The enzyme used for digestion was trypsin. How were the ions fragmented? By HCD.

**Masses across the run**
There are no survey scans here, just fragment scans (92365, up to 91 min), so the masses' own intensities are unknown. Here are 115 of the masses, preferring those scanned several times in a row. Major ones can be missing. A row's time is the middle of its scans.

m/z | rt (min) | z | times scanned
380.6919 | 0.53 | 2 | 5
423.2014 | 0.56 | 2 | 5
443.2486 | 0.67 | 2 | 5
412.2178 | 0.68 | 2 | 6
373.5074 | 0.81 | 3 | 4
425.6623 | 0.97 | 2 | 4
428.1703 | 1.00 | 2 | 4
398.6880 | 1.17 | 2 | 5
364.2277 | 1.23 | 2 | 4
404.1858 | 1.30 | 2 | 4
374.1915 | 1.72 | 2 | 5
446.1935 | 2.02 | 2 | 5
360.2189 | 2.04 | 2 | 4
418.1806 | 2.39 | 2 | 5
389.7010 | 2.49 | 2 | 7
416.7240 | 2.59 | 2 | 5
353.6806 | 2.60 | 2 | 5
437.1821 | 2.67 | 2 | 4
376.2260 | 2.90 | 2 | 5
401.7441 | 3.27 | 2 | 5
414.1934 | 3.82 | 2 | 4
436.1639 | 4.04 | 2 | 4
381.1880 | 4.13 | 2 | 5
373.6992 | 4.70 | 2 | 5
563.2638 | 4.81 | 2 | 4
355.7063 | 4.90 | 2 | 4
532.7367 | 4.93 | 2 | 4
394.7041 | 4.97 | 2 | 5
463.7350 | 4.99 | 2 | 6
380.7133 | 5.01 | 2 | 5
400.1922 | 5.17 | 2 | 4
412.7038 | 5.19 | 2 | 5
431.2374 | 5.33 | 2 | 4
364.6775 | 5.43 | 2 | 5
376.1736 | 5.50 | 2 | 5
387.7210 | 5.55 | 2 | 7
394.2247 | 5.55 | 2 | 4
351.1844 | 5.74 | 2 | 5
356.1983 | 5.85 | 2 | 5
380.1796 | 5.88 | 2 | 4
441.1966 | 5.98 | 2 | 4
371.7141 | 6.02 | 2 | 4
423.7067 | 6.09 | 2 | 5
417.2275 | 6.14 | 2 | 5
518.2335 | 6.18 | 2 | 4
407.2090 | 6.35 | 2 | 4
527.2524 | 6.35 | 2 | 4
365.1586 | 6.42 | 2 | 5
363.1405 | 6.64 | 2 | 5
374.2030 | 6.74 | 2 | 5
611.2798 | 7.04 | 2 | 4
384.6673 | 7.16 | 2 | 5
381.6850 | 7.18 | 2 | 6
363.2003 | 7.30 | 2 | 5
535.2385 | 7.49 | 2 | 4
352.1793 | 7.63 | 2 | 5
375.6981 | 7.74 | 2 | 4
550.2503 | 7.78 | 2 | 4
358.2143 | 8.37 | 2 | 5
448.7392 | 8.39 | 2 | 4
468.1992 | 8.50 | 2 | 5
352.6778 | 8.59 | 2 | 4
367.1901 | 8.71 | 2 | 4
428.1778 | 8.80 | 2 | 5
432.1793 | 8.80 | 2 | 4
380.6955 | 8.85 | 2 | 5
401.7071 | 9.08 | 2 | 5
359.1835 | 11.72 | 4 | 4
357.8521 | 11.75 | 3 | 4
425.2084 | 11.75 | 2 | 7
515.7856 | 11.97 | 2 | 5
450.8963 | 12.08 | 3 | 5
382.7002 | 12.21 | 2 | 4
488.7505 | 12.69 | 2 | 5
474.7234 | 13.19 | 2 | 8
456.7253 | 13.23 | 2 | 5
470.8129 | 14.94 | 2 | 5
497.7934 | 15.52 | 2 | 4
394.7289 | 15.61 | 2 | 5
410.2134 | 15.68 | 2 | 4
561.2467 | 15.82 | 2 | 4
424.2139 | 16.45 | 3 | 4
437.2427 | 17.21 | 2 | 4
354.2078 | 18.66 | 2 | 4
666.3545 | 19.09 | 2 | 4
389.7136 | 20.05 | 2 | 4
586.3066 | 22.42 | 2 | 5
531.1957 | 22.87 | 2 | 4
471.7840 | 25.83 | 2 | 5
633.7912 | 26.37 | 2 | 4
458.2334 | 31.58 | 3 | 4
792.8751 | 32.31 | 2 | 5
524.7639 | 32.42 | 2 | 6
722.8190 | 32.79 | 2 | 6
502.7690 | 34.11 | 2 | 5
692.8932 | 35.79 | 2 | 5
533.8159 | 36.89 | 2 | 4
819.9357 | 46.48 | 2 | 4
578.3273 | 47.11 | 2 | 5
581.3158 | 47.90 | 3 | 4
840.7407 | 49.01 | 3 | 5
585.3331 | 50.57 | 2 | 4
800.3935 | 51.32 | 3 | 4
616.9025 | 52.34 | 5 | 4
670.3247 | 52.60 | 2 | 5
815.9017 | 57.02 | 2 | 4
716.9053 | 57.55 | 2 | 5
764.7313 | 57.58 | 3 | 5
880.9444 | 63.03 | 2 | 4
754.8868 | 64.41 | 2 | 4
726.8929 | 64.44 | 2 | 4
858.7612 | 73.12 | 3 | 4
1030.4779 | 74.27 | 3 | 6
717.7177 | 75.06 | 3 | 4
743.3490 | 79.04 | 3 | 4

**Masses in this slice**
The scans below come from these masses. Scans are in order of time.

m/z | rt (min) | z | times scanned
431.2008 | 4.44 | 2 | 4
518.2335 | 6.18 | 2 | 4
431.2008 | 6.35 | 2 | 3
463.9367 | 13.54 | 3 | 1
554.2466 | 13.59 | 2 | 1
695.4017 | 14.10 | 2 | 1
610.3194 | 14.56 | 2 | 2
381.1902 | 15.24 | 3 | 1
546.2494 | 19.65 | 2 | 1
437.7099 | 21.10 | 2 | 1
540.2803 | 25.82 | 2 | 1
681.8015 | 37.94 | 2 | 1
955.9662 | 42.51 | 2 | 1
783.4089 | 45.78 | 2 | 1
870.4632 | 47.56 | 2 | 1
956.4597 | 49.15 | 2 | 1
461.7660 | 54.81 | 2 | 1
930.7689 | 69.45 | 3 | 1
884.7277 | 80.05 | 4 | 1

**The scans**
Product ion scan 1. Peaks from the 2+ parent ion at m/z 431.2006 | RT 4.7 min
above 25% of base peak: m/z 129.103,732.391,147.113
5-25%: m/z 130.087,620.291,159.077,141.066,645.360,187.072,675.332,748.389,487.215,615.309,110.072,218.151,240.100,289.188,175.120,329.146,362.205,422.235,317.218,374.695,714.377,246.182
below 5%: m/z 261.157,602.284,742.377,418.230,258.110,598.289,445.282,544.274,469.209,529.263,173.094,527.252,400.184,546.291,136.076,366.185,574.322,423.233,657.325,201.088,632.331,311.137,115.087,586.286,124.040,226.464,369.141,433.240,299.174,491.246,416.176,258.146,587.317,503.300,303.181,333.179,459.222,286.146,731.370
Putative IDs:
* GEEQEAAK (confidence 95%)
Fragment ions: 129.103 is y1-H2O; 130.087 is y1-NH3; 147.113 is y1; 159.077 is a2; 187.072 is b2; 218.151 is y2; 289.188 is y3; 311.137 is int. QEA-H2O; 329.146 is int. QEA; 400.184 is int. QEAA; 418.230 is y4; 529.263 is y5-NH3; 546.291 is y5; 657.325 is y6-H2O; 675.332 is y6
Further peaks fit a co-eluting peptide: KSAEQAVK (2+), giving 246.182 is y2; 317.218 is y3; 445.282 is y4; 544.274 is b5; 574.322 is y5; 615.309 is b6; 645.360 is y6; 714.377 is b7; 732.391 is y7

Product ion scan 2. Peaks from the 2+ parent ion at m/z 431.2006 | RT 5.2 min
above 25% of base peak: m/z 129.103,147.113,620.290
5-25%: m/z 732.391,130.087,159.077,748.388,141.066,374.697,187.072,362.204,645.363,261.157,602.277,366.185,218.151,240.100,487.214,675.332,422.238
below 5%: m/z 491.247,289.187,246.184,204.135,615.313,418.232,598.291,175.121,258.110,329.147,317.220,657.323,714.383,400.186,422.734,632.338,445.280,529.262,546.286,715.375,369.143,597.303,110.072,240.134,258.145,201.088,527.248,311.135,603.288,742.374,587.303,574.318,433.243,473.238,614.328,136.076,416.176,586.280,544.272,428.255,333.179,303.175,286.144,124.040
Same precursor as scan 1. Recurring here: scan 1's b2, y1, y2, y3, y4, y5 and y6.
Putative IDs:
* GEEQEAAK (confidence 98%)
Fragment ions: 129.103 is y1-H2O; 130.087 is y1-NH3; 147.113 is y1; 159.077 is a2; 187.072 is b2; 218.151 is y2; 289.187 is y3; 311.135 is int. QEA-H2O; 329.147 is int. QEA; 400.186 is int. QEAA; 418.232 is y4; 529.262 is y5-NH3; 546.286 is y5; 657.323 is y6-H2O; 675.332 is y6
Further peaks fit a co-eluting peptide: KSAEQAVK (2+), giving 317.220 is y3; 445.280 is y4; 544.272 is b5; 574.318 is y5; 615.313 is b6; 645.363 is y6; 714.383 is b7; 732.391 is y7

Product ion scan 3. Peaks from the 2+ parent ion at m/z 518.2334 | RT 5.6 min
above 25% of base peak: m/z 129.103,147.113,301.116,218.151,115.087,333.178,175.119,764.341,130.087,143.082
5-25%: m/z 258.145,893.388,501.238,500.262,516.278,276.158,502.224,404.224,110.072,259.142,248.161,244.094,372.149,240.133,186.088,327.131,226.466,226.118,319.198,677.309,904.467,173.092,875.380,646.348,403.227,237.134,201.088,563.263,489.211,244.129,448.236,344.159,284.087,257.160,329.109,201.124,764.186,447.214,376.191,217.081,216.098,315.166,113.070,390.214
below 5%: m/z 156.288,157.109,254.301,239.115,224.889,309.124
Putative IDs:
* AAESNDEATK (confidence 99%)
Fragment ions: 115.087 is a2; 129.103 is y1-H2O; 130.087 is y1-NH3; 143.082 is b2; 147.113 is y1; 244.129 is a3; 248.161 is y2; 319.198 is y3; 448.236 is y4; 563.263 is y5; 677.309 is y6; 764.341 is y7; 875.380 is y8-H2O; 893.388 is y8

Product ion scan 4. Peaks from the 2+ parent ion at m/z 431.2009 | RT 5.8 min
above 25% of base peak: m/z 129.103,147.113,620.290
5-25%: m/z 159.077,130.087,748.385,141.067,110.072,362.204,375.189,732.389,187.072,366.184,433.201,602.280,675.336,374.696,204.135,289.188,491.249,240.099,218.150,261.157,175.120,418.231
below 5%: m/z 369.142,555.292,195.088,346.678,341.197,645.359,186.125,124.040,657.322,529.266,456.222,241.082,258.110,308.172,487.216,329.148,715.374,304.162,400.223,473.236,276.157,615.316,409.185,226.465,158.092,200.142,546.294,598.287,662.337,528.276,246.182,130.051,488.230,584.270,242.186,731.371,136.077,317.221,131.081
Same precursor as scan 1. The peaks in common include that scan's b2, y1, y2, y3, y4, y5 and y6.
Putative IDs:
* GEEQEAAK (confidence 95%)
Fragment ions: 129.103 is y1-H2O; 130.087 is y1-NH3; 147.113 is y1; 159.077 is a2; 187.072 is b2; 200.142 is y2-H2O; 218.150 is y2; 289.188 is y3; 329.148 is int. QEA; 400.223 is y4-H2O; 418.231 is y4; 528.276 is y5-H2O; 529.266 is y5-NH3; 546.294 is y5; 657.322 is y6-H2O; 675.336 is y6
Further peaks fit a co-eluting peptide: KSAEQAVK (2+), giving 246.182 is y2; 317.221 is y3; 615.316 is b6; 645.359 is y6; 732.389 is y7

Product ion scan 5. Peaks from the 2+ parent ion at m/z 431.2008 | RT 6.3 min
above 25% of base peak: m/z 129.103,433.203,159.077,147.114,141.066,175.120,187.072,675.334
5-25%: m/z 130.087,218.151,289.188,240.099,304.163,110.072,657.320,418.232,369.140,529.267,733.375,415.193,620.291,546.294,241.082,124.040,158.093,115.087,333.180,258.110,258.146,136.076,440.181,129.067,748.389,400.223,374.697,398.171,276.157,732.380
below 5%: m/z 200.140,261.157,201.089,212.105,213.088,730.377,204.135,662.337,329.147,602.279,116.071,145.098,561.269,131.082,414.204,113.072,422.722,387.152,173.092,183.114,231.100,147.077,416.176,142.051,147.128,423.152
Same precursor as scan 4. The peaks in common include scan 4's b2, y1, y2, y3, y4, y5 and y6.
Putative IDs:
* GEEQEAAK (confidence 98%)
Fragment ions: 129.103 is y1-H2O; 130.087 is y1-NH3; 147.114 is y1; 159.077 is a2; 187.072 is b2; 200.140 is y2-H2O; 218.151 is y2; 289.188 is y3; 329.147 is int. QEA; 369.140 is int. EEQ-H2O; 387.152 is int. EEQ; 400.223 is y4-H2O; 418.232 is y4; 529.267 is y5-NH3; 546.294 is y5; 657.320 is y6-H2O; 675.334 is y6

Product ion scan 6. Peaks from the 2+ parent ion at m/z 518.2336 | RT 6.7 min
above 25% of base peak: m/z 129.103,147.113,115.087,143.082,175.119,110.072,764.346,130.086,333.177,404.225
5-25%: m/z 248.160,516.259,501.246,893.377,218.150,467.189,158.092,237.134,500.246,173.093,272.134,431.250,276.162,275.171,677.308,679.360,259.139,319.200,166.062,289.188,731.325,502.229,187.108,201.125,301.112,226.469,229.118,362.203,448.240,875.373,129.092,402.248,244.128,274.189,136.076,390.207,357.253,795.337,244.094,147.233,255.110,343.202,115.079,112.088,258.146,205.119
Same precursor as scan 3. Shared peaks include that scan's b2, y1, y2, y3, y4, y6, y7 and y8.
Putative IDs:
* AAESNDEATK (confidence 99%)
Fragment ions: 115.087 is a2; 129.103 is y1-H2O; 130.086 is y1-NH3; 143.082 is b2; 147.113 is y1; 244.128 is a3; 248.160 is y2; 319.200 is y3; 448.240 is y4; 677.308 is y6; 764.346 is y7; 875.373 is y8-H2O; 893.377 is y8

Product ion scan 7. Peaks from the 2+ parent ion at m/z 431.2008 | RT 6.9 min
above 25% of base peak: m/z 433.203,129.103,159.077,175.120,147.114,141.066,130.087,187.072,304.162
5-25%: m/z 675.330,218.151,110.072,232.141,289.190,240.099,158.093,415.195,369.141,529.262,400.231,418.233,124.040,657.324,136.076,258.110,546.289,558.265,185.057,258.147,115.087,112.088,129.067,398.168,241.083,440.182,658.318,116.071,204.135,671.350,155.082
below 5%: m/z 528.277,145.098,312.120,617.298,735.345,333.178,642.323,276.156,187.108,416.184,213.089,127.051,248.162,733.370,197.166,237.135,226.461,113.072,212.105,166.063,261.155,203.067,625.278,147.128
The same precursor as scan 5. The peaks in common include scan 5's b2, y1, y2, y3, y4, y5 and y6.
Putative IDs:
* GEEQEAAK (confidence 95%)
Fragment ions: 129.103 is y1-H2O; 130.087 is y1-NH3; 147.114 is y1; 159.077 is a2; 187.072 is b2; 218.151 is y2; 289.190 is y3; 418.233 is y4; 528.277 is y5-H2O; 529.262 is y5-NH3; 546.289 is y5; 657.324 is y6-H2O; 675.330 is y6

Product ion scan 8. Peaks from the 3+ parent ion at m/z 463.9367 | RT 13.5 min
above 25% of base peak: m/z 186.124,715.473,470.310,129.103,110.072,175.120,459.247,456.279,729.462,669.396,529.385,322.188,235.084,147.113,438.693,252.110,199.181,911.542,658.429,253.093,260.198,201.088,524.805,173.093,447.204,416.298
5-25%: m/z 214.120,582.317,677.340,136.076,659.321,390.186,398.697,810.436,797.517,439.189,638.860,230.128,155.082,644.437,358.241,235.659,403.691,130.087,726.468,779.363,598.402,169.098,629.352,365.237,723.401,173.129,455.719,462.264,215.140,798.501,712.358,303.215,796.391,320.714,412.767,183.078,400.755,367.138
Putative IDs:
* ILDHNAQKPVVR (confidence 99%)
Fragment ions: 110.072 is imm(H); 175.120 is y1; 199.181 is a2; 235.659 is y4++; 367.138 is int. DHN; 456.279 is y8++; 470.310 is y4; 524.805 is y9++; 582.317 is y10++; 598.402 is y5; 638.860 is y11++; 726.468 is y6; 911.542 is y8

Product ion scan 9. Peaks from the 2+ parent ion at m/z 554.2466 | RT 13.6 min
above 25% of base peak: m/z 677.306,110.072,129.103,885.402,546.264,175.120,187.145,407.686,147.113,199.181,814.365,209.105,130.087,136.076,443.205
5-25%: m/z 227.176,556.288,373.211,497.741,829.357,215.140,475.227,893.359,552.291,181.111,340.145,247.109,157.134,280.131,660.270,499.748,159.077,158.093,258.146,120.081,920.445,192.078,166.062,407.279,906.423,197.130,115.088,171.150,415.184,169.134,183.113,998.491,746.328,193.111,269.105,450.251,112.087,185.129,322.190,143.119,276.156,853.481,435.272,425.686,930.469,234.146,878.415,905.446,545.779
Putative IDs:
* TLM(+15.99)EDEPEK (confidence 99%)
Fragment ions: 129.103 is y1-H2O; 130.087 is y1-NH3; 147.113 is y1; 187.145 is a2; 197.130 is b2-H2O; 215.140 is b2; 258.146 is y2-H2O; 276.156 is y2; 373.211 is y3; 746.328 is y6; 829.357 is y7-CH4SO; 893.359 is y7

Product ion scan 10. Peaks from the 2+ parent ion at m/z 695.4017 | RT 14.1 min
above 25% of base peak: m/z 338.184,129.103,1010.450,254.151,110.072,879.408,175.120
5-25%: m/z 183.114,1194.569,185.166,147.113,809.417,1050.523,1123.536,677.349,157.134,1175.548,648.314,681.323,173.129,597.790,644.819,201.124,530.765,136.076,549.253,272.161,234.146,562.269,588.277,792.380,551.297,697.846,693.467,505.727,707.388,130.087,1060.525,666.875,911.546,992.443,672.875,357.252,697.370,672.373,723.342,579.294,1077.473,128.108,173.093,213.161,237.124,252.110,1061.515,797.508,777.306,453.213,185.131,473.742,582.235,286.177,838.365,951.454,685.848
Putative IDs:
* ILDHNAQKPVVR (confidence 75%)
Fragment ions: 110.072 is imm(H); 175.120 is y1; 797.508 is y7; 911.546 is y8

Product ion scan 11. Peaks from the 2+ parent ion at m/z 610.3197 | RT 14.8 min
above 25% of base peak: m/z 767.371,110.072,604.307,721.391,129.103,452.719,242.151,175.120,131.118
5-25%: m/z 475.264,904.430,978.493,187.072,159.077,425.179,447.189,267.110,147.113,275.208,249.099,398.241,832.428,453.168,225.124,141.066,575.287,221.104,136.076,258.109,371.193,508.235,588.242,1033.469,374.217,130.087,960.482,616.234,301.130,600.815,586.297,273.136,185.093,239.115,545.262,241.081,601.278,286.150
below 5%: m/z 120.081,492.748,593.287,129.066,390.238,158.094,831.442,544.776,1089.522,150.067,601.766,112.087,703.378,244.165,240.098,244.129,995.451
Putative IDs:
* LQEQPSFDKK (confidence 99%)
Fragment ions: 120.081 is imm(F); 129.103 is y1-H2O; 130.087 is y1-NH3; 147.113 is y1; 225.124 is b2-NH3; 242.151 is b2; 275.208 is y2; 371.193 is b3; 390.238 is y3; 447.189 is int. PSFD; 544.776 is y9-H2O++; 545.262 is y9-NH3++; 575.287 is int. PSFDK; 703.378 is y6-H2O; 721.391 is y6; 831.442 is y7-H2O; 832.428 is y7-NH3; 960.482 is y8-H2O; 978.493 is y8; 1089.522 is y9-NH3

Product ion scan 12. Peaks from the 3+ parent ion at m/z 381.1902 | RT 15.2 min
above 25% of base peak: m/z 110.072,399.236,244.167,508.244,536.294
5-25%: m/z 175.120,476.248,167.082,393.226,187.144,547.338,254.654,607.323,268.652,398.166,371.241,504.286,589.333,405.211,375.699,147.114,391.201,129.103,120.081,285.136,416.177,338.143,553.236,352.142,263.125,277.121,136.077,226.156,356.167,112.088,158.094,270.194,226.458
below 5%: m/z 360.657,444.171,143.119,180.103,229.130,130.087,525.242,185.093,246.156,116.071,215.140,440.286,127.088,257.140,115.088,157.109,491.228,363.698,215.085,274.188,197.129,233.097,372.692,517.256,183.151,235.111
Putative IDs:
* HFMHLATER (confidence 99%)
Fragment ions: 110.072 is imm(H); 112.088 is imm(R-NH3); 120.081 is imm(F); 157.109 is y1-H2O; 158.094 is y1-NH3; 175.120 is y1; 257.140 is a2; 277.121 is b4++; 285.136 is b2; 363.698 is y6++; 398.166 is b3-H2O; 405.211 is y3; 416.177 is b3; 476.248 is y4; 525.242 is a4; 553.236 is b4; 589.333 is y5

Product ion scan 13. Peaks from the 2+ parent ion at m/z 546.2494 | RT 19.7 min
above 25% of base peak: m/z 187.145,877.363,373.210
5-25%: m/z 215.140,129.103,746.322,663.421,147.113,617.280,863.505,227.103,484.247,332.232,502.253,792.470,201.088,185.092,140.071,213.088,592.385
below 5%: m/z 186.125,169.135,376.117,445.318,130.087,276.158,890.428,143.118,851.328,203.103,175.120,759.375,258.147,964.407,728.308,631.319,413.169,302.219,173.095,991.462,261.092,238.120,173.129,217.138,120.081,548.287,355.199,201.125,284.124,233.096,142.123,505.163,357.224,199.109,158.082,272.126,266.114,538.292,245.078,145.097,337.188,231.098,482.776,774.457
Compared with scan 9, this peptide measures about 15.99 Da lighter. Recurring here: that scan's b2, y1, y2, y3 and y6. Shifted by that mass: scan 9's y7 to 877.363.
Putative IDs:
* TLMEDEPEK (confidence 99%)
Fragment ions: 129.103 is y1-H2O; 130.087 is y1-NH3; 147.113 is y1; 187.145 is a2; 199.109 is int. EP-CO; 215.140 is b2; 227.103 is int. EP; 233.096 is int. ME-CO; 245.078 is int. ED; 258.147 is y2-H2O; 261.092 is int. ME; 276.158 is y2; 355.199 is y3-H2O; 373.210 is y3; 376.117 is int. MED; 502.253 is y4; 505.163 is int. MEDE; 617.280 is y5; 728.308 is y6-H2O; 746.322 is y6; 877.363 is y7

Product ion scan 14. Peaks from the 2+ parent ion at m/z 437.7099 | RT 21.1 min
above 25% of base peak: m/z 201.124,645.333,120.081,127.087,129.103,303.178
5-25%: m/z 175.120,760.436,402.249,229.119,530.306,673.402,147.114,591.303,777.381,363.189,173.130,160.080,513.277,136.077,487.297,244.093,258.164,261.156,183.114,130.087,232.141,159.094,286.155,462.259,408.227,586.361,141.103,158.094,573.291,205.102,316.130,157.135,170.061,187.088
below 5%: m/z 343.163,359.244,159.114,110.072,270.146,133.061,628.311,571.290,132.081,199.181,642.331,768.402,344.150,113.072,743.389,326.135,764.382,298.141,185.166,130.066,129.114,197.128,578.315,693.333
Putative IDs:
* MTAYFNK (confidence 85%)
Fragment ions: 120.081 is imm(F); 129.103 is y1-H2O; 130.087 is y1-NH3; 136.077 is imm(Y); 147.114 is y1; 205.102 is a2; 261.156 is y2; 363.189 is y6-H2O++; 408.227 is y3; 571.290 is y4; 642.331 is y5

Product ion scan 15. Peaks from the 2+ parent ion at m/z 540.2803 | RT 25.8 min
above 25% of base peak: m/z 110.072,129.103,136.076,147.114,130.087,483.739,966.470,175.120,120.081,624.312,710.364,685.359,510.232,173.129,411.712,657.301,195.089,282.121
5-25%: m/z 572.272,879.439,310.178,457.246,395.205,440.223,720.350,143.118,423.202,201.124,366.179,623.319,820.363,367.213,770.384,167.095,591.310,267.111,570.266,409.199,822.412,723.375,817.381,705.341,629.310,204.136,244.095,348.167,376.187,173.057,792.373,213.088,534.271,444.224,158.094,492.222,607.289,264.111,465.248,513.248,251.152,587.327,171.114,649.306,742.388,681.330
Putative IDs:
* ISGHLDFYK (confidence 90%)
* ISGHIDFYK (confidence 10%)
Fragment ions for the leading candidate: 110.072 is imm(H); 120.081 is imm(F); 129.103 is y1-H2O; 130.087 is y1-NH3; 136.076 is imm(Y); 147.114 is y1; 167.095 is int. GH-CO; 173.129 is a2; 195.089 is int. GH; 201.124 is b2; 251.152 is int. HL; 264.111 is int. SGH-H2O; 282.121 is int. SGH; 310.178 is y2; 366.179 is int. HLD; 367.213 is a4; 376.187 is int. LDF; 395.205 is b4; 411.712 is y6++; 423.202 is int. GHLD; 440.223 is y7++; 457.246 is y3; 483.739 is y8++; 513.248 is int. HLDF; 572.272 is y4; 623.319 is b6; 685.359 is y5; 742.388 is a7; 770.384 is b7; 822.412 is y6; 879.439 is y7; 966.470 is y8

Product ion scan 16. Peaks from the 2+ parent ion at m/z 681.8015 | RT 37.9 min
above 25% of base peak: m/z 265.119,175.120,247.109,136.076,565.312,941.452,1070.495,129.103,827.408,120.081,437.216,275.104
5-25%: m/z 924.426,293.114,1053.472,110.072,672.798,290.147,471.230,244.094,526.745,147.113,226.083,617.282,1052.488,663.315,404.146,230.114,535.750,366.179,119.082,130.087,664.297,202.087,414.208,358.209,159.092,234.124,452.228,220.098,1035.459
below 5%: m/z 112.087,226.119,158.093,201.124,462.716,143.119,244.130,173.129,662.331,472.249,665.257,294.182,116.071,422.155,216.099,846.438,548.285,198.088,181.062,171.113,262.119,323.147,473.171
Putative IDs:
* EYENFDKFDR (confidence 99%)
Fragment ions: 112.087 is imm(R-NH3); 120.081 is imm(F); 136.076 is imm(Y); 158.093 is y1-NH3; 175.120 is y1; 216.099 is int. EN-CO; 226.083 is int. EN-H2O; 234.124 is int. NF-CO; 244.094 is int. EN; 244.130 is int. DK; 262.119 is int. NF; 265.119 is a2; 275.104 is b2-H2O; 290.147 is y2; 293.114 is b2; 404.146 is b3-H2O; 414.208 is y6++; 422.155 is b3; 437.216 is y3; 462.716 is y7-NH3++; 471.230 is y7++; 526.745 is y8-H2O++; 535.750 is y8++; 548.285 is y4-NH3; 565.312 is y4; 617.282 is y9++; 662.331 is y5-H2O; 663.315 is y5-NH3; 665.257 is b5-H2O; 672.798 is precursor-H2O++; 827.408 is y6; 924.426 is y7-NH3; 941.452 is y7; 1052.488 is y8-H2O; 1053.472 is y8-NH3; 1070.495 is y8

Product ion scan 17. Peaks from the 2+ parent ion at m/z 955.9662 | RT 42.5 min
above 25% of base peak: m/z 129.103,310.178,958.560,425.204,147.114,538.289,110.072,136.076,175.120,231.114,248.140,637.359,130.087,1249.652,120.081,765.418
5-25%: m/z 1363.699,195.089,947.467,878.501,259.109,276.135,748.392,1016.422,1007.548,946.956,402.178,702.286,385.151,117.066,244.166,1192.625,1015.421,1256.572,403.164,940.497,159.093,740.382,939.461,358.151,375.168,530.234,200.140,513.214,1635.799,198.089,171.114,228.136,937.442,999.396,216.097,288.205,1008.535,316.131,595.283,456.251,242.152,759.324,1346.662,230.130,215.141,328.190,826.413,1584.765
Putative IDs:
* QFGSQNGGQEIQVIDYK (confidence 99%)
Fragment ions: 120.081 is imm(F); 129.103 is y1-H2O; 130.087 is y1-NH3; 136.076 is imm(Y); 147.114 is y1; 198.089 is int. SQ-H2O; 200.140 is int. QV-CO; 216.097 is int. SQ; 228.136 is int. QV; 242.152 is int. IQ; 248.140 is a2; 259.109 is b2-NH3; 276.135 is b2; 310.178 is y2; 316.131 is b3-NH3; 328.190 is int. VID; 402.178 is b4-H2O; 403.164 is b4-NH3; 425.204 is y3; 456.251 is int. QVID; 530.234 is b5-H2O; 538.289 is y4; 637.359 is y5; 702.286 is b7-NH3; 748.392 is y6-NH3; 765.418 is y6; 878.501 is y7; 946.956 is precursor-H2O++; 947.467 is precursor-NH3++; 1007.548 is y8; 1015.421 is b10-H2O; 1016.422 is b10-NH3; 1192.625 is y10; 1249.652 is y11; 1256.572 is b12-H2O; 1346.662 is y12-NH3; 1363.699 is y12; 1635.799 is y15

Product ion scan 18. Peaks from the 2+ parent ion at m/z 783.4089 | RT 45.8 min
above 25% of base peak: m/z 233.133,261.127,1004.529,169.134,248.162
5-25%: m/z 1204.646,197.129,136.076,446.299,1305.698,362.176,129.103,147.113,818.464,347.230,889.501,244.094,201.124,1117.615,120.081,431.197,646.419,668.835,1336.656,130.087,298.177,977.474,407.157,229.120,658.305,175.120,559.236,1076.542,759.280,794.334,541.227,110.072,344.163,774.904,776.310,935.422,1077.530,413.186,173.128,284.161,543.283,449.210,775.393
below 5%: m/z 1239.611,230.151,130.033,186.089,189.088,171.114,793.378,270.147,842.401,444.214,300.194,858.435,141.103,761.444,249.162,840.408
Putative IDs:
* M(+15.99)LTSLDAGDSIVVTK (confidence 99%)
Fragment ions: 129.103 is y1-H2O; 130.087 is y1-NH3; 147.113 is y1; 173.128 is int. SL-CO; 189.088 is int. TS; 197.129 is b2-CH4SO; 201.124 is int. SL; 229.120 is int. LD; 230.151 is y2-H2O; 233.133 is a2; 244.094 is int. DAG; 248.162 is y2; 261.127 is b2; 298.177 is b3-CH4SO; 300.194 is int. SIV; 344.163 is b3-H2O; 347.230 is y3; 362.176 is b3; 431.197 is b4-H2O; 446.299 is y4; 449.210 is b4; 646.419 is y6; 761.444 is y7; 774.904 is precursor-NH3++; 818.464 is y8; 889.501 is y9; 1004.529 is y10; 1117.615 is y11; 1204.646 is y12; 1305.698 is y13

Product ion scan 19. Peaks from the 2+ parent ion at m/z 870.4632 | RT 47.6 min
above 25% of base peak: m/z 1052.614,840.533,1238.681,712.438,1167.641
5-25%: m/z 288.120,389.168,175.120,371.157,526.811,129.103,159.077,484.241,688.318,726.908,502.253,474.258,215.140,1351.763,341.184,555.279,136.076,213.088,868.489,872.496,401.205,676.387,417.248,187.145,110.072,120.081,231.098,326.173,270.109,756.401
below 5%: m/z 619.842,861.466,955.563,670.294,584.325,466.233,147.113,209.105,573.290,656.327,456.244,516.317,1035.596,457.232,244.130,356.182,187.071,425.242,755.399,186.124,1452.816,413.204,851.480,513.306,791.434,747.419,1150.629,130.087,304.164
Putative IDs:
* TGETLADPDKPVVLER (confidence 99%)
Fragment ions: 159.077 is b2; 175.120 is y1; 187.071 is int. GE; 187.145 is int. TL-CO; 213.088 is int. DP; 215.140 is int. TL; 231.098 is int. ET; 244.130 is int. DK; 270.109 is b3-H2O; 288.120 is b3; 304.164 is y2; 341.184 is int. PDK; 371.157 is b4-H2O; 389.168 is b4; 401.205 is int. GETL; 417.248 is y3; 474.258 is a5; 484.241 is b5-H2O; 502.253 is b5; 516.317 is y4; 526.811 is y9++; 555.279 is b6-H2O; 573.290 is b6; 584.325 is y10++; 619.842 is y11++; 676.387 is y12++; 688.318 is b7; 712.438 is y6; 726.908 is y13++; 791.434 is y14++; 840.533 is y7; 861.466 is precursor-H2O++; 955.563 is y8; 1035.596 is y9-NH3; 1052.614 is y9; 1167.641 is y10; 1238.681 is y11; 1351.763 is y12; 1452.816 is y13

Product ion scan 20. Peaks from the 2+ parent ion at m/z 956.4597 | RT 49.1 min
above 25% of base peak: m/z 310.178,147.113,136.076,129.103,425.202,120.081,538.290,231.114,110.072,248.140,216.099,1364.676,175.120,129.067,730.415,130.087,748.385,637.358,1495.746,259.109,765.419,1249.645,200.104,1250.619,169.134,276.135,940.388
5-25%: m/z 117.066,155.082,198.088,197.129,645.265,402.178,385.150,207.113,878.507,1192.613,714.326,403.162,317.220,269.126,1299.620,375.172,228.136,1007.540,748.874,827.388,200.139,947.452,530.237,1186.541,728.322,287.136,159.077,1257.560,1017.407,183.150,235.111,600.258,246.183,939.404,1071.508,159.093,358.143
Compared with scan 17, this peptide measures about 0.99 Da heavier. Shared peaks include that scan's y3, y4, y5, y6, y7, y8, y10 and y11. Shifted by that mass: scan 17's y12 to 1364.676.
Putative IDs:
* QFGSQN(+0.98)GGQEIQVIDYK (confidence 90%)
Fragment ions: 120.081 is imm(F); 129.103 is y1-H2O; 130.087 is y1-NH3; 136.076 is imm(Y); 147.113 is y1; 198.088 is int. SQ-H2O; 200.139 is int. QV-CO; 216.099 is int. SQ; 228.136 is int. QV; 248.140 is a2; 259.109 is b2-NH3; 276.135 is b2; 310.178 is y2; 402.178 is b4-H2O; 403.162 is b4-NH3; 425.202 is y3; 530.237 is b5-H2O; 538.290 is y4; 637.358 is y5; 645.265 is b6-H2O; 748.385 is y6-NH3; 765.419 is y6; 878.507 is y7; 947.452 is precursor-H2O++; 1007.540 is y8; 1017.407 is b10-NH3; 1192.613 is y10; 1249.645 is y11; 1257.560 is b12-H2O; 1364.676 is y12

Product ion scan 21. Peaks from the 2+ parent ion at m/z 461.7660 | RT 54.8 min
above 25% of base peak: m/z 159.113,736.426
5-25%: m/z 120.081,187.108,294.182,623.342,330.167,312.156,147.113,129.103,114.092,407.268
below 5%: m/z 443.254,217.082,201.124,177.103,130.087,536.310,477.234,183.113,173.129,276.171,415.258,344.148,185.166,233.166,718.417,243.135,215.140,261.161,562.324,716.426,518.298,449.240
Putative IDs:
* SVLSELFK (confidence 99%)
Fragment ions: 120.081 is imm(F); 129.103 is y1-H2O; 130.087 is y1-NH3; 147.113 is y1; 159.113 is a2; 173.129 is int. LS-CO; 183.113 is int. LS-H2O; 187.108 is b2; 201.124 is int. LS; 215.140 is int. EL-CO; 217.082 is int. SE; 233.166 is int. LF-CO; 243.135 is int. EL; 261.161 is int. LF; 276.171 is y2-H2O; 294.182 is y2; 312.156 is int. LSE-H2O; 330.167 is int. LSE; 407.268 is y3; 443.254 is int. LSEL; 477.234 is int. SELF; 518.298 is y4-H2O; 536.310 is y4; 623.342 is y5; 718.417 is y6-H2O; 736.426 is y6

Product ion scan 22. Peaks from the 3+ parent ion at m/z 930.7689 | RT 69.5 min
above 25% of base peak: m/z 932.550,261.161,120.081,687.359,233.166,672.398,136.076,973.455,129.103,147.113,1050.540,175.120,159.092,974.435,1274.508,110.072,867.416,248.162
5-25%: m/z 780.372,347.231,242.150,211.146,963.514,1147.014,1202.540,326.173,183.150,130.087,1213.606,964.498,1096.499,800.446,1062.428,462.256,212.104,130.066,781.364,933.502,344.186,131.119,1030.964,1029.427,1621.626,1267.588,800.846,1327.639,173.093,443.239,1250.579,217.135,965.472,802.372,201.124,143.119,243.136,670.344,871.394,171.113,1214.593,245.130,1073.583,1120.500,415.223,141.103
Putative IDs:
* WPLDGPNPNETNQNYSYLPFGGGPR (confidence 90%)
Fragment ions: 120.081 is imm(F); 136.076 is imm(Y); 159.092 is imm(W); 175.120 is y1; 212.104 is int. GGP; 326.173 is int. PLD; 344.186 is y7++; 443.239 is y5; 670.344 is y7-NH3; 687.359 is y7; 780.372 is b7; 800.446 is y8; 963.514 is y9; 973.455 is b9-H2O; 974.435 is b9-NH3; 1050.540 is y10; 1120.500 is b10; 1213.606 is y11; 1327.639 is y12

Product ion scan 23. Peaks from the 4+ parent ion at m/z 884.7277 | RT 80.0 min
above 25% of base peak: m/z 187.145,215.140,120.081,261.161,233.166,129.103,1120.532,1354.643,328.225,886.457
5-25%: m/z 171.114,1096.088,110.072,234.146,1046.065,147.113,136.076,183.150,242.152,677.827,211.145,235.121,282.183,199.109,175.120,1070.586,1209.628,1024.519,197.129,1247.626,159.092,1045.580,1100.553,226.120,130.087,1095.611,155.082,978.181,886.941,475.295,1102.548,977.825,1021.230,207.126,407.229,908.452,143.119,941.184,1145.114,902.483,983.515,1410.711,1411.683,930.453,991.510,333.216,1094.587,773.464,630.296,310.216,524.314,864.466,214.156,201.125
Putative IDs:
* TLLFLQDNGTLKPLAIELSLPHPDGDQFGAVSK with an M+1 precursor (confidence 50%)
* TLLFLQDDGTLKPLAIELSLPHPDGDQFGAVSK (confidence 40%)
Fragment ions for the leading candidate: 110.072 is imm(H); 120.081 is imm(F); 129.103 is y1-H2O; 130.087 is y1-NH3; 143.119 is int. AV-CO; 147.113 is y1; 171.114 is int. AV; 183.150 is int. PL-CO; 187.145 is a2; 197.129 is b2-H2O; 201.125 is int. LS; 207.126 is int. PH-CO; 211.145 is int. PL; 214.156 is int. LQ-CO; 215.140 is b2; 233.166 is int. LF-CO; 234.146 is y2; 235.121 is int. PH; 242.152 is int. LQ; 261.161 is int. LF; 282.183 is int. PLA; 310.216 is b3-H2O; 328.225 is b3; 333.216 is y3; 475.295 is b4; 524.314 is int. PLAIE; 677.827 is y13++; 908.452 is y9; 1096.088 is y21++; 1120.532 is y11; 1354.643 is y13

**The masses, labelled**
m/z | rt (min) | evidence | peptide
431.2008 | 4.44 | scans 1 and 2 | GEEQEAAK
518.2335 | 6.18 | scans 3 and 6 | AAESNDEATK
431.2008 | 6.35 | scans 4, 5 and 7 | GEEQEAAK
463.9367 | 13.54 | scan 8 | ILDHNAQKPVVR
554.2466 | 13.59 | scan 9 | TLM(+15.99)EDEPEK
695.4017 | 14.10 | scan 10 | ILDHNAQKPVVR (uncertain)
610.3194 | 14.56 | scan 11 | LQEQPSFDKK
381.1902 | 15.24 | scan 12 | HFMHLATER
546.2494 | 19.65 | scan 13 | TLMEDEPEK
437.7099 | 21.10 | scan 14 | MTAYFNK
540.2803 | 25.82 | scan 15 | ISGHLDFYK
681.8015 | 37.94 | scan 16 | EYENFDKFDR
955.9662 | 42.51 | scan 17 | QFGSQNGGQEIQVIDYK
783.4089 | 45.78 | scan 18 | M(+15.99)LTSLDAGDSIVVTK
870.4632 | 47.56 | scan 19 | TGETLADPDKPVVLER
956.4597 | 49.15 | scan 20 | QFGSQN(+0.98)GGQEIQVIDYK
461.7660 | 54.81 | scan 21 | SVLSELFK
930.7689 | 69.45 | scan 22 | WPLDGPNPNETNQNYSYLPFGGGPR
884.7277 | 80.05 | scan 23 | TLLFLQDNGTLKPLAIELSLPHPDGDQFGAVSK with an M+1 precursor (only a guess)